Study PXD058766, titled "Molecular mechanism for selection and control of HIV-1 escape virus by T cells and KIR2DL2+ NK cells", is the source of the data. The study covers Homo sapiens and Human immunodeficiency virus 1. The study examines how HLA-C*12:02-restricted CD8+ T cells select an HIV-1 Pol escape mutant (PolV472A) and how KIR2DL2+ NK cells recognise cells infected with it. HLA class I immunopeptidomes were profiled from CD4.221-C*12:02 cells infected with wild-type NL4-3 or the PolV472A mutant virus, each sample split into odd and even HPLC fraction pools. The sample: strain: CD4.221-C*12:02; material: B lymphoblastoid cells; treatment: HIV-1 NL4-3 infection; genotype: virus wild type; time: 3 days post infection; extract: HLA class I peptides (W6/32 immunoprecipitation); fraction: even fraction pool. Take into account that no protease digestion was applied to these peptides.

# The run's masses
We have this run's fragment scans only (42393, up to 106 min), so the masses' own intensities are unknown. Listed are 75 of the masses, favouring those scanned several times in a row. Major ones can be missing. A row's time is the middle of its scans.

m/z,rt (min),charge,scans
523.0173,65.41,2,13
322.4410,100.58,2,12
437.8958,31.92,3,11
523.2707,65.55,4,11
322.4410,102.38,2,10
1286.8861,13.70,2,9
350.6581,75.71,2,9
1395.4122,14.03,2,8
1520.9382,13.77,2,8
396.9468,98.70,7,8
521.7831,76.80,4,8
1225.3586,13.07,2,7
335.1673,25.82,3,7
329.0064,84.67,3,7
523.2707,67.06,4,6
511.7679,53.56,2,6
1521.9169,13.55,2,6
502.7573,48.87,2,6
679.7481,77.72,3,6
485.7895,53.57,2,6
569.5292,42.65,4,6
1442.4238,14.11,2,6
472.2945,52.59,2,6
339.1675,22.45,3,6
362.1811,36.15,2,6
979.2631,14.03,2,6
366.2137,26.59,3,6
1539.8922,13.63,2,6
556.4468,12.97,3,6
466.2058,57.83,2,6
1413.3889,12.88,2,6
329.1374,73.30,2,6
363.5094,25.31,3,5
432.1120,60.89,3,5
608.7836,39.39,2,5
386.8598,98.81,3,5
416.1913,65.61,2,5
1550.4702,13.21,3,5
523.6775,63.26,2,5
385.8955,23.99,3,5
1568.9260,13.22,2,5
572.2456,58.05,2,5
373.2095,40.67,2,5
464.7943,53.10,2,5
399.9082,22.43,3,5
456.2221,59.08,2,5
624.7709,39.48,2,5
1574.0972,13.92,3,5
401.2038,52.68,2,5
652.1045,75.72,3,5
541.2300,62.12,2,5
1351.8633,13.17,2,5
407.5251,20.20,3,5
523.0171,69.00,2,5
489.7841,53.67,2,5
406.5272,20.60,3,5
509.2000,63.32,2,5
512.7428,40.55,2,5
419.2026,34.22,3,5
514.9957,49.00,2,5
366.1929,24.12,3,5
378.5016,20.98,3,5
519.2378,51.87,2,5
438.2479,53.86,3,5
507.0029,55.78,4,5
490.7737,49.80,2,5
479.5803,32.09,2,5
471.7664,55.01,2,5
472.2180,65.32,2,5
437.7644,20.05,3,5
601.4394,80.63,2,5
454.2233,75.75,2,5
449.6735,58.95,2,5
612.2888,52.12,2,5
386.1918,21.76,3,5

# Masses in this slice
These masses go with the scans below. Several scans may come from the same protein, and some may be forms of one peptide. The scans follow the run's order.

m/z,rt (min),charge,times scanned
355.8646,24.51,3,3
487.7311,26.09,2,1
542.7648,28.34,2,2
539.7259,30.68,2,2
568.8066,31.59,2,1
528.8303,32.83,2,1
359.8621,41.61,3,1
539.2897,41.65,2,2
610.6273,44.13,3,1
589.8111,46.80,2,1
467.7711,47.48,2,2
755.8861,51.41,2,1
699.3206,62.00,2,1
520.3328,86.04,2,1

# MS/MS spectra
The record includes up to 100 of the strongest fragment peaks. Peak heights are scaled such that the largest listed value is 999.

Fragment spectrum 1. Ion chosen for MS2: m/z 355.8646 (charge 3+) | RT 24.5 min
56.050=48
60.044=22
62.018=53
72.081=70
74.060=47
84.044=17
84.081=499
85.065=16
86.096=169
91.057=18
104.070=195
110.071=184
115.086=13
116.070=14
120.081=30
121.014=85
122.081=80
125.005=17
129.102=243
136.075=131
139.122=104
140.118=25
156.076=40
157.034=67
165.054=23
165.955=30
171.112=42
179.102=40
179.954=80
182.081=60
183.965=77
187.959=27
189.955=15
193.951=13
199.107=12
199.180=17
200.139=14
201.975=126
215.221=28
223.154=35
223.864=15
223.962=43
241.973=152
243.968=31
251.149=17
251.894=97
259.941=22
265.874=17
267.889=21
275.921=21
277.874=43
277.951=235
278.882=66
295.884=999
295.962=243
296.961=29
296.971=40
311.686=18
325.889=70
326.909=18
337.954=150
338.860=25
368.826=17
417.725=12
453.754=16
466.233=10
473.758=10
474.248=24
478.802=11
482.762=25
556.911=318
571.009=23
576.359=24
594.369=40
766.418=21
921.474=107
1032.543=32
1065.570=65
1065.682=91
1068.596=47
Assignments: none made
Candidate: unidentified

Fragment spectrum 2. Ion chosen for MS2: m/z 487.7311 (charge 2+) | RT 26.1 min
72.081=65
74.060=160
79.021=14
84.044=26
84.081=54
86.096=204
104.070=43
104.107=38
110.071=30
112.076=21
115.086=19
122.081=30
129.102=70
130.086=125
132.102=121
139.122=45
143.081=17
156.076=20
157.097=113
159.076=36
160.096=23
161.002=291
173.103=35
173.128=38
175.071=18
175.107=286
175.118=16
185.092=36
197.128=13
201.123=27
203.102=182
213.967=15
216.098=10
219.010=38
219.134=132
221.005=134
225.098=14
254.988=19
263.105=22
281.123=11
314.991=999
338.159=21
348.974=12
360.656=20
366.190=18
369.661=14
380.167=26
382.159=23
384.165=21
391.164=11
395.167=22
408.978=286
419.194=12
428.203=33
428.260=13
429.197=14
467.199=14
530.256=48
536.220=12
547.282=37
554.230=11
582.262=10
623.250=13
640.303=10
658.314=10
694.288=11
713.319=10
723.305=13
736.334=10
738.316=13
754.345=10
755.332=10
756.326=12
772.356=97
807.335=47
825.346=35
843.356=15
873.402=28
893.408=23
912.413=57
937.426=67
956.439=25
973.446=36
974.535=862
Assignments: a2 = 175.11 | immonium L/I = 86.10 | b2 = 203.10 | a1 = 74.06 | y2 = 219.13 | y1 = 132.10 | y7 = 772.36 | y5 = 530.26 | b2-H2O = 185.09 | b8-H2O = 825.35 | y8-H2O(2+) = 428.20 | immonium H = 110.07 | y8 = 873.40 | y2-H2O = 201.12 | immonium Q-NH3 = 84.04 | int. NQH = 380.17 | b8 = 843.36 | int. NQHS = 467.20 | b7-H2O(2+) = 369.66 | b7-H2O = 738.32 | b7 = 756.33 | y6-H2O = 640.30 | y7-H2O = 754.35 | b5 = 582.26 | y7-NH3 = 755.33 | y6 = 658.31
Candidate: TTNQHSSSL
Probability: 0.99
Protein: Ubiquitin-associated protein 2-like (UBAP2L, Q14157)

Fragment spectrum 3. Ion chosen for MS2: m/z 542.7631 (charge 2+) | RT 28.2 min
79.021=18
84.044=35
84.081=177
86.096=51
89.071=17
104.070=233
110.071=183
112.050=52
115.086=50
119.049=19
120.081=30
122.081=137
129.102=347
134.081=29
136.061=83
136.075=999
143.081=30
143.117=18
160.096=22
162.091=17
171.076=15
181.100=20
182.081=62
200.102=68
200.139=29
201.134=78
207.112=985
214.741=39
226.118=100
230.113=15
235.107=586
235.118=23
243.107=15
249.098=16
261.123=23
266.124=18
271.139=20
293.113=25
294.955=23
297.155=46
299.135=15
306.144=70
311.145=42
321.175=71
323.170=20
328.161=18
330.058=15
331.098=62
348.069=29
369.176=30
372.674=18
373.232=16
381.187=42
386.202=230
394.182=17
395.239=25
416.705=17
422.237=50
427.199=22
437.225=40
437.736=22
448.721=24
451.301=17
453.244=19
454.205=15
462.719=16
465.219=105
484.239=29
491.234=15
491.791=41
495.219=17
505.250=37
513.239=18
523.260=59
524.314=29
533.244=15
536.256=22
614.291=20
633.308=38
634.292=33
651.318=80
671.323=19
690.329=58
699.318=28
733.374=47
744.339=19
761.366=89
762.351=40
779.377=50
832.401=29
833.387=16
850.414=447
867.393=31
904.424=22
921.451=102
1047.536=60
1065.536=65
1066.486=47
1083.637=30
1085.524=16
Assignments: immonium Y = 136.08 | a2 = 207.11 | b2 = 235.11 | y8 = 850.41 | y4 = 386.20 | immonium H = 110.07 | int. AQQH = 465.22 | y9 = 921.45 | int. PQ = 226.12 | y6 = 651.32 | b3 = 306.14 | int. AQ = 200.10 | y5 = 523.26 | y7 = 779.38 | int. PQA = 297.16 | y7-NH3 = 762.35 | immonium Q-NH3 = 84.04 | y6-NH3 = 634.29 | y2-H2O = 143.08 | y4-NH3 = 369.18 | b6 = 699.32 | int. HP = 235.12 | y9-NH3 = 904.42 | y3-H2O = 271.14 | a6 = 671.32 | int. AQQ = 328.16 | int. QH = 266.12 | int. QQH = 394.18 | b8(2+) = 462.72 | y8-NH3 = 833.39 | int. QQHP = 491.23 | b8-NH3(2+) = 454.21
Candidate: YAAQQHPQAA
Probability: 0.99
Protein: RNA-binding protein 14 (RBM14, Q96PK6)

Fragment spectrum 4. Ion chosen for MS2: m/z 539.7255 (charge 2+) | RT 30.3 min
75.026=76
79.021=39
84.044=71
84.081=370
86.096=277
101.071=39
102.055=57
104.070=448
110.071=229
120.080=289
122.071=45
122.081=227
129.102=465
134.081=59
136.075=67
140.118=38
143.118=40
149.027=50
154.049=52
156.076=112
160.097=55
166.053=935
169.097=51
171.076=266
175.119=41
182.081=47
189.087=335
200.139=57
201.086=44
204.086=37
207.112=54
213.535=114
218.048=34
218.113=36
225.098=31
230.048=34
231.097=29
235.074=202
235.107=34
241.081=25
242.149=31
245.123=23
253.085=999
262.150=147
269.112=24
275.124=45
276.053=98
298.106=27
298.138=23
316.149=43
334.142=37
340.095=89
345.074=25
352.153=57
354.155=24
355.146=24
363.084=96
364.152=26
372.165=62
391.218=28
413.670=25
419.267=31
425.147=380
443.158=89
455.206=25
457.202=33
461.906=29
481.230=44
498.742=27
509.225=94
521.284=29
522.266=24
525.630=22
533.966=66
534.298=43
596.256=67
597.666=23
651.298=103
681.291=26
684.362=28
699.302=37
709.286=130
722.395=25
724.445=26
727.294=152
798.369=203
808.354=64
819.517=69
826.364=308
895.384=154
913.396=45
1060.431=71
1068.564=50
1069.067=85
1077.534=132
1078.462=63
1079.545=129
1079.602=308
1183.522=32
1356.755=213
Assignments: y2 = 253.09 | y1 = 166.05 | y2-CH4SO = 189.09 | b7 = 826.36 | immonium F = 120.08 | immonium H = 110.07 | a7 = 798.37 | y2-H2O = 235.07 | b8-H2O = 895.38 | b6 = 727.29 | b6-H2O = 709.29 | b4 = 509.23 | b5 = 596.26 | b7-H2O = 808.35 | b3 = 372.17 | y3 = 352.15 | y1-CH4SO = 102.06 | a2 = 207.11 | b8 = 913.40 | a4 = 481.23 | a6 = 699.30 | y3-H2O = 334.14 | b2 = 235.11 | b8(2+) = 457.20 | b6(2+) = 364.15 | y7-H2O(2+) = 413.67 | int. HSMV = 455.21 | b6-H2O(2+) = 355.15 | b3-H2O = 354.16
Candidate: FSHHSMVSM[Oxidation]
Probability: 0.99
Protein: Ubiquitin-associated protein 2-like (UBAP2L, Q14157)

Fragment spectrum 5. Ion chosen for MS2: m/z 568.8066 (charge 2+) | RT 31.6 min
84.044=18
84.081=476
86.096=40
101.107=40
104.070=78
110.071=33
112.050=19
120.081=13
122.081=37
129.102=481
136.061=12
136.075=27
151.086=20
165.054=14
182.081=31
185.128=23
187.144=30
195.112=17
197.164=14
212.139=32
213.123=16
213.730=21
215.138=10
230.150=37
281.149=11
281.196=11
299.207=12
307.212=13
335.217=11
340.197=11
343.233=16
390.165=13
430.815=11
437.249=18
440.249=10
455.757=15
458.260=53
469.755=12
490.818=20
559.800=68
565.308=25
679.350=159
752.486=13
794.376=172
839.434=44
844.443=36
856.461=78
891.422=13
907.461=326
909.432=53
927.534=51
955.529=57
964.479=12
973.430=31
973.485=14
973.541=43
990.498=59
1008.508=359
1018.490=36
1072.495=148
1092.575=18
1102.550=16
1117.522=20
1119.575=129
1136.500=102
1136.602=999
Assignments: parent = 1136.60 | immonium K-NH3 = 84.08 | y8 = 1008.51 | y7 = 907.46 | y6 = 794.38 | y5 = 679.35 | b7 = 856.46 | parent-H2O(2+) = 559.80 | y8-H2O = 990.50 | b8 = 955.53 | b4 = 458.26 | a8 = 927.53 | b7-NH3 = 839.43 | a1 = 101.11 | immonium L/I = 86.10 | b2 = 230.15 | b2-H2O = 212.14 | y1 = 182.08 | immonium Y = 136.08 | y4 = 565.31 | y3 = 437.25 | immonium Q-NH3 = 84.04 | b3 = 343.23 | b2-NH3 = 213.12 | b8-NH3(2+) = 469.76 | y2 = 281.15 | b4-H2O = 440.25
Candidate: KTIDNQRVY
Probability: 0.99
Protein: Ribosome production factor 1 (RPF1, Q9H9Y2)

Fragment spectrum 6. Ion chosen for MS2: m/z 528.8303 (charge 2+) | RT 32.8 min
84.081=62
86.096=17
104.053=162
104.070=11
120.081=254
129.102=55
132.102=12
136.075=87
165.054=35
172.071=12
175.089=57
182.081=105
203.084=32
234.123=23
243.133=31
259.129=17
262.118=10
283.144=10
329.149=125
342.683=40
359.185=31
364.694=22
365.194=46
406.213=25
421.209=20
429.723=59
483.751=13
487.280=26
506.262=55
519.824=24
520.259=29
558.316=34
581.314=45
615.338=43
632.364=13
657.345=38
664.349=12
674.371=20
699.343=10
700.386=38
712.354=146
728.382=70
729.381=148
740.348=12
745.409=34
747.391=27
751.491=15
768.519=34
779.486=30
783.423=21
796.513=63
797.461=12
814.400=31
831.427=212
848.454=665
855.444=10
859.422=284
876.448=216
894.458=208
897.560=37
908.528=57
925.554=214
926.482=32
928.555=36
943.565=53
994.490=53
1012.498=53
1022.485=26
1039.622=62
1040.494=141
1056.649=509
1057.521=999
Assignments: parent = 1056.65 | b8 = 925.55 | b7 = 796.51 | immonium K-NH3 = 84.08 | b8-NH3 = 908.53 | a8 = 897.56 | y8 = 928.56 | a7 = 768.52 | y2-H2O = 243.13 | b7-NH3 = 779.49 | parent-H2O(2+) = 519.82 | immonium L/I = 86.10 | y1 = 132.10
Candidate: KGKRINVEL
Probability: 0.90
Protein: RNA-binding protein 14 (RBM14, Q96PK6)

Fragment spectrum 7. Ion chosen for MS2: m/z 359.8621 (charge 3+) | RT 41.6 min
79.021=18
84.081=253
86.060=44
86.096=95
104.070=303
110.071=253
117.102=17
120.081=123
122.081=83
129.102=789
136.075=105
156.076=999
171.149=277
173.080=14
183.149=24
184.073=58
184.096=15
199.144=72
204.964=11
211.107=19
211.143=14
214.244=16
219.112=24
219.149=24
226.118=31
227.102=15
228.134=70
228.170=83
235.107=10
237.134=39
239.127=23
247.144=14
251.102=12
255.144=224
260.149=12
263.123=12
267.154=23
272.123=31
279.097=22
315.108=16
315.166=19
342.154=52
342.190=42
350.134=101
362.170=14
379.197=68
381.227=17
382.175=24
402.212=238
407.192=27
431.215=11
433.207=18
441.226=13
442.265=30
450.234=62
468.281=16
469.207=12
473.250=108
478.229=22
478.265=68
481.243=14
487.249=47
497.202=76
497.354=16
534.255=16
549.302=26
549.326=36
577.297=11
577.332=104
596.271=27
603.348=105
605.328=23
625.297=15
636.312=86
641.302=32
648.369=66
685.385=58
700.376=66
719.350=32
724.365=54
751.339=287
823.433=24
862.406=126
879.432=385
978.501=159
Assignments: y1 = 156.08 | y7 = 879.43 | y6 = 751.34 | a2 = 171.15 | immonium K-NH3 = 84.08 | immonium H = 110.07 | y3 = 402.21 | y2 = 255.14 | y8 = 978.50 | y7-NH3 = 862.41 | immonium F = 120.08 | y4 = 473.25 | immonium Y = 136.08 | a5 = 577.33 | int. DYA = 350.13 | y5 = 636.31 | int. VK = 228.17 | int. DYAF = 497.20 | b2 = 199.14 | y2-H2O = 237.13 | b4 = 442.27 | int. KDY = 407.19 | b7 = 823.43 | int. AF = 219.11 | int. FV-CO = 219.15 | int. YAF = 382.18 | b5 = 605.33 | int. KDYA = 478.23 | int. DY = 279.10 | int. FV = 247.14 | y8-NH3(2+) = 481.24 | int. DY-CO = 251.10 | y7-H2O(2+) = 431.22 | int. YA = 235.11
Candidate: VVKDYAFVH
Probability: 0.99
Protein: RNA-binding protein 14 (RBM14, Q96PK6)

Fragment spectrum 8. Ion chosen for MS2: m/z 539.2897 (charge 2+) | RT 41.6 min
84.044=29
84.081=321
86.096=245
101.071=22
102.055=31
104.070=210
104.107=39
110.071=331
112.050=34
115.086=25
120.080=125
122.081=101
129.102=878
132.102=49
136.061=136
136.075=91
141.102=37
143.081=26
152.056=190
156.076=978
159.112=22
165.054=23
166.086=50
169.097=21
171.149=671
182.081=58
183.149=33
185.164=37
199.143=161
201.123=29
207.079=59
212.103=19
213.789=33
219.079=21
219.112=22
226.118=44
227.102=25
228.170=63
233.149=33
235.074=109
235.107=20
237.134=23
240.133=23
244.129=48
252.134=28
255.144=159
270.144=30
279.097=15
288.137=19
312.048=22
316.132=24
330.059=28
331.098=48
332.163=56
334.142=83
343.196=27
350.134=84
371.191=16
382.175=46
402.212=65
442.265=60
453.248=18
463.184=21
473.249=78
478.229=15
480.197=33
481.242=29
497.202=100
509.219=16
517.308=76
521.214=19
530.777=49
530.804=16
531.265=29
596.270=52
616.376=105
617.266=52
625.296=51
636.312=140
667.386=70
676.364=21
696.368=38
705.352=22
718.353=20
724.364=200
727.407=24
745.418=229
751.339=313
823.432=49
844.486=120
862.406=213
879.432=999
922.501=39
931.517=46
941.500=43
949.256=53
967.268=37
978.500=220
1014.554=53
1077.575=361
Same neutral mass as scan 7, at another charge and at about the same time. Recurring here: that scan's y1, y2, y3, y4, y5, y6, y7 and y8.
Assignments: y7 = 879.43 | y1 = 156.08 | a2 = 171.15 | parent = 1077.58 | immonium H = 110.07 | immonium K-NH3 = 84.08 | y6 = 751.34 | y8 = 978.50 | y7-NH3 = 862.41 | b2 = 199.14 | y2 = 255.14 | y5 = 636.31 | immonium F = 120.08 | int. DYAF = 497.20 | immonium Y = 136.08 | int. DYA = 350.13 | y4 = 473.25 | y3 = 402.21 | int. VK = 228.17 | b4 = 442.27 | b7 = 823.43 | parent-NH3(2+) = 530.78 | int. KD = 244.13 | int. YAF = 382.18 | b8 = 922.50 | y8-NH3(2+) = 481.24 | int. VKD = 343.20 | y2-H2O = 237.13 | int. AF = 219.11 | b6 = 676.36 | int. YA = 235.11 | int. DY = 279.10 | int. KDYA = 478.23
Candidate: VVKDYAFVH
Probability: 0.99
Protein: RNA-binding protein 14 (RBM14, Q96PK6)

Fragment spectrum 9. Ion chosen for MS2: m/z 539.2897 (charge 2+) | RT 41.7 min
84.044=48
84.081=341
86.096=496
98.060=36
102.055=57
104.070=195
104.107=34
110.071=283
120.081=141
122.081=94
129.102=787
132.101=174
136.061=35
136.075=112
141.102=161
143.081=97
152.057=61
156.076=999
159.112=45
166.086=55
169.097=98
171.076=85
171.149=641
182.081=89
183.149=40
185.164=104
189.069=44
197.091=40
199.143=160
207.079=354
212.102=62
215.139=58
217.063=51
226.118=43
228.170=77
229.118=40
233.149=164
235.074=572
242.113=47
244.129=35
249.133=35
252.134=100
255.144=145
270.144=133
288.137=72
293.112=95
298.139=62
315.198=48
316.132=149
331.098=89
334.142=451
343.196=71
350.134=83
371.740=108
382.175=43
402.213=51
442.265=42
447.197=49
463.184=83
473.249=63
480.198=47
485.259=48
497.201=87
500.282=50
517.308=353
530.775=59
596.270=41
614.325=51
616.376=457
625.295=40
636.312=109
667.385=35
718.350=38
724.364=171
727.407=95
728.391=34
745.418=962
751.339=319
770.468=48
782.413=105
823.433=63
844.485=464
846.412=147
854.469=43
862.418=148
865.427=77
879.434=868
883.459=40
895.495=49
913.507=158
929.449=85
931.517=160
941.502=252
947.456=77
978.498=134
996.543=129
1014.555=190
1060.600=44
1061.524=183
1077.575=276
The same precursor as scan 8 and at about the same time. Recurring here: that scan's y1, y2, y3, y4, y5, y6, y7 and y8.
Assignments: y1 = 156.08 | y7 = 879.43 | a2 = 171.15 | immonium K-NH3 = 84.08 | y6 = 751.34 | immonium H = 110.07 | parent = 1077.58 | b2 = 199.14 | y2 = 255.14 | immonium F = 120.08 | y8 = 978.50 | immonium Y = 136.08 | y5 = 636.31 | int. DYAF = 497.20 | int. DYA = 350.13 | int. VKD = 343.20 | y4 = 473.25 | b7 = 823.43 | parent-NH3(2+) = 530.78 | y3 = 402.21 | int. YAF = 382.18 | b4 = 442.27
Candidate: VVKDYAFVH
Probability: 0.99
Protein: RNA-binding protein 14 (RBM14, Q96PK6)

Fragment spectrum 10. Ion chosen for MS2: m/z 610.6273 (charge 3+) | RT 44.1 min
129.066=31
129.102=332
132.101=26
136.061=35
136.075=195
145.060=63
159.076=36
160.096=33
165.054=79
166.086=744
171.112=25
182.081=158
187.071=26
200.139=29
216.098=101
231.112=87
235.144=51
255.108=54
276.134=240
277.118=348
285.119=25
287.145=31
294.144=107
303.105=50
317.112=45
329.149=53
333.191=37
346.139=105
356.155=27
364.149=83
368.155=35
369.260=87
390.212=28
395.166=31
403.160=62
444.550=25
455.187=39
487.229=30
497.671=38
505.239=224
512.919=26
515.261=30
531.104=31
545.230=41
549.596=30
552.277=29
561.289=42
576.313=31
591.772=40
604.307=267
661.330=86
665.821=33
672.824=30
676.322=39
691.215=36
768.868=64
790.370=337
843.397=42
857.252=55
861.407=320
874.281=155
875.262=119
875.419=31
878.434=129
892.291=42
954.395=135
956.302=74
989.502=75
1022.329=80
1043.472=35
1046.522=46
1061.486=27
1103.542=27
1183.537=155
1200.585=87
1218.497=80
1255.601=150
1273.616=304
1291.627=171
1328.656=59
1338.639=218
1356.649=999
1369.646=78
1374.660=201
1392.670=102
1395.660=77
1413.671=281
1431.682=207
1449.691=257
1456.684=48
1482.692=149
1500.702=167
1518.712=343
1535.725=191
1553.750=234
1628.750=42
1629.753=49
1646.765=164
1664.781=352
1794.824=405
Assignments: y1 = 166.09 | b18 = 1664.78 | y2-NH3 = 277.12 | b17-H2O = 1518.71 | b8 = 790.37 | b9 = 861.41 | b14-H2O = 1273.62 | b6 = 604.31 | b16 = 1449.69 | y2-H2O = 276.13 | b5 = 505.24 | b16-H2O = 1431.68 | b15-H2O = 1374.66 | b14 = 1291.63 | b18-H2O = 1646.77 | y2 = 294.14 | b15 = 1392.67 | int. SQ = 216.10 | b7 = 661.33 | y3-NH3 = 364.15 | b10 = 989.50 | b17(2+) = 768.87 | int. GS = 145.06 | b11 = 1046.52 | b9-H2O = 843.40 | b3 = 333.19 | int. TG = 159.08 | a6 = 576.31 | b5-H2O = 487.23 | b12(2+) = 552.28 | int. AK = 200.14 | b4 = 390.21 | b12 = 1103.54 | int. GE = 187.07
Candidate: KGFGDVGEAKGGSTTGSQF
Probability: 0.99
Protein: Ubiquitin-associated protein 2-like (UBAP2L, Q14157)

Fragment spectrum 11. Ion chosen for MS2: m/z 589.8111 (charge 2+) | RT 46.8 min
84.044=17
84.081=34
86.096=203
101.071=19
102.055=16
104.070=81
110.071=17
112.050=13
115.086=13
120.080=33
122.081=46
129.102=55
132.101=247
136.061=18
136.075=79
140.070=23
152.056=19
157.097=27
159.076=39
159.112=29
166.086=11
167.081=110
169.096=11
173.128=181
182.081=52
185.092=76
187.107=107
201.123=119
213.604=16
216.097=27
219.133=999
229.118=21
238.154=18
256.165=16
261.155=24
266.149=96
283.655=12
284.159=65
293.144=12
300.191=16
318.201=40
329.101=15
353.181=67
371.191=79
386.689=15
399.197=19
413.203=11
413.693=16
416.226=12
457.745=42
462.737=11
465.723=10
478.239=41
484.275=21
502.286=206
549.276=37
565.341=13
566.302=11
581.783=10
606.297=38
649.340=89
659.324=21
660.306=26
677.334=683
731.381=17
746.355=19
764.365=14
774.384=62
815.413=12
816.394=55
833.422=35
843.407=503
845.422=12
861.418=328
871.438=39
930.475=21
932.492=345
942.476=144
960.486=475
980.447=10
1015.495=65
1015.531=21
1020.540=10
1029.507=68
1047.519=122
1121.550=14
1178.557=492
Assignments: y2 = 219.13 | b6 = 677.33 | b8-H2O = 843.41 | b9 = 960.49 | a9 = 932.49 | b8 = 861.42 | y1 = 132.10 | y5 = 502.29 | immonium L/I = 86.10 | b9-H2O = 942.48 | b10 = 1047.52 | y2-H2O = 201.12 | int. PS-H2O = 167.08 | int. SV = 187.11 | int. PSV-H2O = 266.15 | a6 = 649.34 | int. PSVS = 371.19 | immonium Y = 136.08 | int. PS = 185.09 | b10-H2O = 1029.51 | int. PSV = 284.16 | b7 = 774.38 | b4 = 478.24 | y3 = 318.20 | b2 = 159.08 | b5 = 549.28 | a8 = 833.42 | int. SV-CO = 159.11 | int. PS-CO = 157.10 | b6-NH3 = 660.31 | b6-H2O = 659.32 | y5-H2O = 484.28 | immonium Q = 101.07 | immonium Q-NH3 = 84.04 | y3-H2O = 300.19 | int. SV-H2O = 169.10 | y9 = 1020.54
Candidate: ASYRAQPSVSL
Probability: 0.99
Protein: RNA-binding protein 14 (RBM14, Q96PK6)

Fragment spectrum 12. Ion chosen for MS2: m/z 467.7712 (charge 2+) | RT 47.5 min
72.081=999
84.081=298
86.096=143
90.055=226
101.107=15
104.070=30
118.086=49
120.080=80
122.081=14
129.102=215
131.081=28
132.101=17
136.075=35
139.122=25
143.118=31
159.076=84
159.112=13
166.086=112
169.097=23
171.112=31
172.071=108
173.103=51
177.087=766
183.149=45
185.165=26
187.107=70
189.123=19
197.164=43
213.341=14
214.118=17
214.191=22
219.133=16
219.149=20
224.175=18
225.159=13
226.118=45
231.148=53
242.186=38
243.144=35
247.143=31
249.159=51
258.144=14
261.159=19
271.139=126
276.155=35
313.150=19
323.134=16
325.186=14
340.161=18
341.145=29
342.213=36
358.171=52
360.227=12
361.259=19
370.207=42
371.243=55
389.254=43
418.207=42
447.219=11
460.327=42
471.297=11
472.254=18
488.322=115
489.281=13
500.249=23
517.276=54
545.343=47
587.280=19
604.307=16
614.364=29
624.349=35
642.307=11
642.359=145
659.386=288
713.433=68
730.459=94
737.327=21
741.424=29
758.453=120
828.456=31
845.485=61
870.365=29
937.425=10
Assignments: immonium V = 72.08 | y2 = 177.09 | immonium K-NH3 = 84.08 | b6 = 659.39 | y1 = 90.06 | b6-NH3 = 642.36 | immonium L/I = 86.10 | int. VGN = 271.14 | b7 = 758.45 | b4 = 488.32 | int. GN = 172.07 | a7 = 730.46 | y2-H2O = 159.08 | immonium F = 120.08 | int. VS = 187.11 | b8 = 845.49 | b3-H2O = 371.24 | int. GNVS = 358.17 | b5 = 545.34 | b3 = 389.25 | int. FVGN = 418.21 | a4 = 460.33 | int. VGNV = 370.21 | b2 = 242.19 | y3 = 276.16 | b8-NH3 = 828.46 | int. FV = 247.14 | b7-NH3 = 741.42 | int. VS-H2O = 169.10 | a2 = 214.19 | int. FV-CO = 219.15 | a3 = 361.26 | int. IF = 261.16 | b2-H2O = 224.18 | int. NV = 214.12 | a1 = 101.11 | y3-H2O = 258.14 | b2-NH3 = 225.16 | int. VS-CO = 159.11 | int. IFV = 360.23 | y5 = 447.22 | b4-NH3 = 471.30
Candidate: KIFVGNVSA
Probability: 0.99
Protein: RNA-binding protein 14 (RBM14, Q96PK6)

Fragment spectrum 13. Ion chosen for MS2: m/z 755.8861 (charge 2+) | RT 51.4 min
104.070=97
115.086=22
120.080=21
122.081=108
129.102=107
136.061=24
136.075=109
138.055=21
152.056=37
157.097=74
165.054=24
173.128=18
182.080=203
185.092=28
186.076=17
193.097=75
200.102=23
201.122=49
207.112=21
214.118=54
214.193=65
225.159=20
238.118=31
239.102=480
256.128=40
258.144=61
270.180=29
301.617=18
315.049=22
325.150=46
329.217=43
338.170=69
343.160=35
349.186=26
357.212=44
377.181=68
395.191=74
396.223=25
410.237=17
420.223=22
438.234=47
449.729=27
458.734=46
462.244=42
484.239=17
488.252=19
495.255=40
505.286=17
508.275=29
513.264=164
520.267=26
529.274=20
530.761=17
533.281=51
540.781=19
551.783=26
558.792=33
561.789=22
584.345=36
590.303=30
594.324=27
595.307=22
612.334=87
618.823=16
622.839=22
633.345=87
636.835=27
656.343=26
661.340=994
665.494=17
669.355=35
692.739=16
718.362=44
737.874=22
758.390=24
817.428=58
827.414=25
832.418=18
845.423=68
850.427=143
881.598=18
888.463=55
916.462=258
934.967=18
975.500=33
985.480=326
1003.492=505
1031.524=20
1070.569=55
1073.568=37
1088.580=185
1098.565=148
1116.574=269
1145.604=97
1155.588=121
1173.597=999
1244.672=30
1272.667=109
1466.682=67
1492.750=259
Assignments: b12 = 1173.60 | b6 = 661.34 | b10 = 1003.49 | y2 = 239.10 | b10-H2O = 985.48 | b11 = 1116.57 | b9 = 916.46 | y1 = 182.08 | a11 = 1088.58 | int. PSASLG = 513.26 | b11-H2O = 1098.57 | y9 = 850.43 | b12-H2O = 1155.59 | immonium Y = 136.08 | b13 = 1272.67 | int. GV-CO = 129.10 | a12 = 1145.60 | a6 = 633.35 | y4 = 395.19 | int. GV = 157.10 | y3 = 338.17 | y4-H2O = 377.18 | b8 = 845.42 | int. SLG = 258.14 | a8 = 817.43 | a9 = 888.46 | int. GVG = 214.12 | b5 = 533.28 | int. SL = 201.12 | b9(2+) = 458.73 | int. SLGV = 357.21 | b4 = 462.24 | int. PSA = 256.13 | int. PSAS = 343.16 | b11(2+) = 558.79 | a10 = 975.50 | int. PSA-H2O = 238.12 | a13 = 1244.67 | y5 = 508.28 | int. LGV = 270.18 | int. PS = 185.09 | b13(2+) = 636.84 | b9-H2O(2+) = 449.73 | b14-H2O(2+) = 656.34 | b8-H2O = 827.41 | b7 = 758.39 | int. AQ = 200.10 | a2 = 115.09 | y6 = 595.31 | int. SL-CO = 173.13 | y9-H2O = 832.42 | a5 = 505.29
Candidate: AAYRAQPSASLGVGY
Probability: 0.99
Protein: RNA-binding protein 14 (RBM14, Q96PK6)

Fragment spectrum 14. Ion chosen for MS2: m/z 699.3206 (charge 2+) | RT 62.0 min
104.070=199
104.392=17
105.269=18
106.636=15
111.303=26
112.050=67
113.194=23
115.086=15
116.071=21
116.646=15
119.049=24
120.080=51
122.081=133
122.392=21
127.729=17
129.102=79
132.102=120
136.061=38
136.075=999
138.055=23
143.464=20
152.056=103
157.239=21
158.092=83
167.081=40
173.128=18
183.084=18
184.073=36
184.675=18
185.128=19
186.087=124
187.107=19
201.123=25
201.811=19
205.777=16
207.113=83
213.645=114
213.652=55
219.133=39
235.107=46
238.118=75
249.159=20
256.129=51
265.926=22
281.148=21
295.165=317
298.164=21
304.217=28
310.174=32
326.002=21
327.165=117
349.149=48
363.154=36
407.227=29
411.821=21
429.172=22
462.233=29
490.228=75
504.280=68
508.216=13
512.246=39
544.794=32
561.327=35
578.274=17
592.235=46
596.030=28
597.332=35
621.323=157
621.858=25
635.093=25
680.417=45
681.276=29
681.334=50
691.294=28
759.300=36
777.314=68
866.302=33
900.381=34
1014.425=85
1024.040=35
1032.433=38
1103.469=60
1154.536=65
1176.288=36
Assignments: immonium Y = 136.08 | y2 = 295.17 | y6 = 621.32 | b2 = 186.09 | y1 = 132.10 | int. PSAA = 327.17 | b11-H2O = 1014.43 | int. AY-CO = 207.11 | a2 = 158.09 | int. PSAAY = 490.23 | int. PSA-H2O = 238.12 | b8 = 777.31 | b12 = 1103.47 | int. PSA = 256.13 | b3 = 349.15 | int. AY = 235.11 | b6 = 592.24 | b11 = 1032.43 | b8-H2O = 759.30
Candidate: NAYDGAGQPSAAYL
Probability: 0.95
Protein: RNA-binding protein 14 (RBM14, Q96PK6)

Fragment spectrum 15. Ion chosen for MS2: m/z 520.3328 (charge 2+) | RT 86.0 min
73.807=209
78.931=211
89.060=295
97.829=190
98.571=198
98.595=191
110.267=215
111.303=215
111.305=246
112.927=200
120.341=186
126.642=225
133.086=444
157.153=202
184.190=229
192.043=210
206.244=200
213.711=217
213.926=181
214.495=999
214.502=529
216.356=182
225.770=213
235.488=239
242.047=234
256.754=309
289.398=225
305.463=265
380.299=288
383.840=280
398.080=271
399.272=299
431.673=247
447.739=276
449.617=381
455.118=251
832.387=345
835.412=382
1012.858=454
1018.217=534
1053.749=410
Assignments: none made
Candidate: unknown

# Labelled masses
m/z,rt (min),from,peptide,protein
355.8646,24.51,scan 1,unknown,-
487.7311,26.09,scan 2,TTNQHSSSL,UBAP2L
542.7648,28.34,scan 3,YAAQQHPQAA,RBM14
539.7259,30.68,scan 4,FSHHSMVSM[Oxidation],UBAP2L
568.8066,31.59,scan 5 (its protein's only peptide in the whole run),KTIDNQRVY,RPF1 (rests on one peptide)
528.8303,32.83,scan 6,KGKRINVEL,RBM14
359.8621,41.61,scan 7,VVKDYAFVH,RBM14
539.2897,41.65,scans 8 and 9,VVKDYAFVH,RBM14
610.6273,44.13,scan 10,KGFGDVGEAKGGSTTGSQF,UBAP2L
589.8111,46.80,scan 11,ASYRAQPSVSL,RBM14
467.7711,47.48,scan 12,KIFVGNVSA,RBM14
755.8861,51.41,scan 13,AAYRAQPSASLGVGY,RBM14
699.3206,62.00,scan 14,NAYDGAGQPSAAYL,RBM14
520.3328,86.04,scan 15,unknown,-

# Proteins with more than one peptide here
- Scans 2, 4 and 10: 3 peptides of Ubiquitin-associated protein 2-like (UBAP2L, Q14157). These scans cover residues 333-341, 344-362 and 668-676 of its 1087 residues.
- Scans 3, 6, 7, 8, 9, 11, 12, 13 and 14: 7 peptides of RNA-binding protein 14 (RBM14, Q96PK6). These scans cover residues 80-88, 110-118, 138-146, 247-261, 271-281, 528-537 and 546-559 of its 669 residues.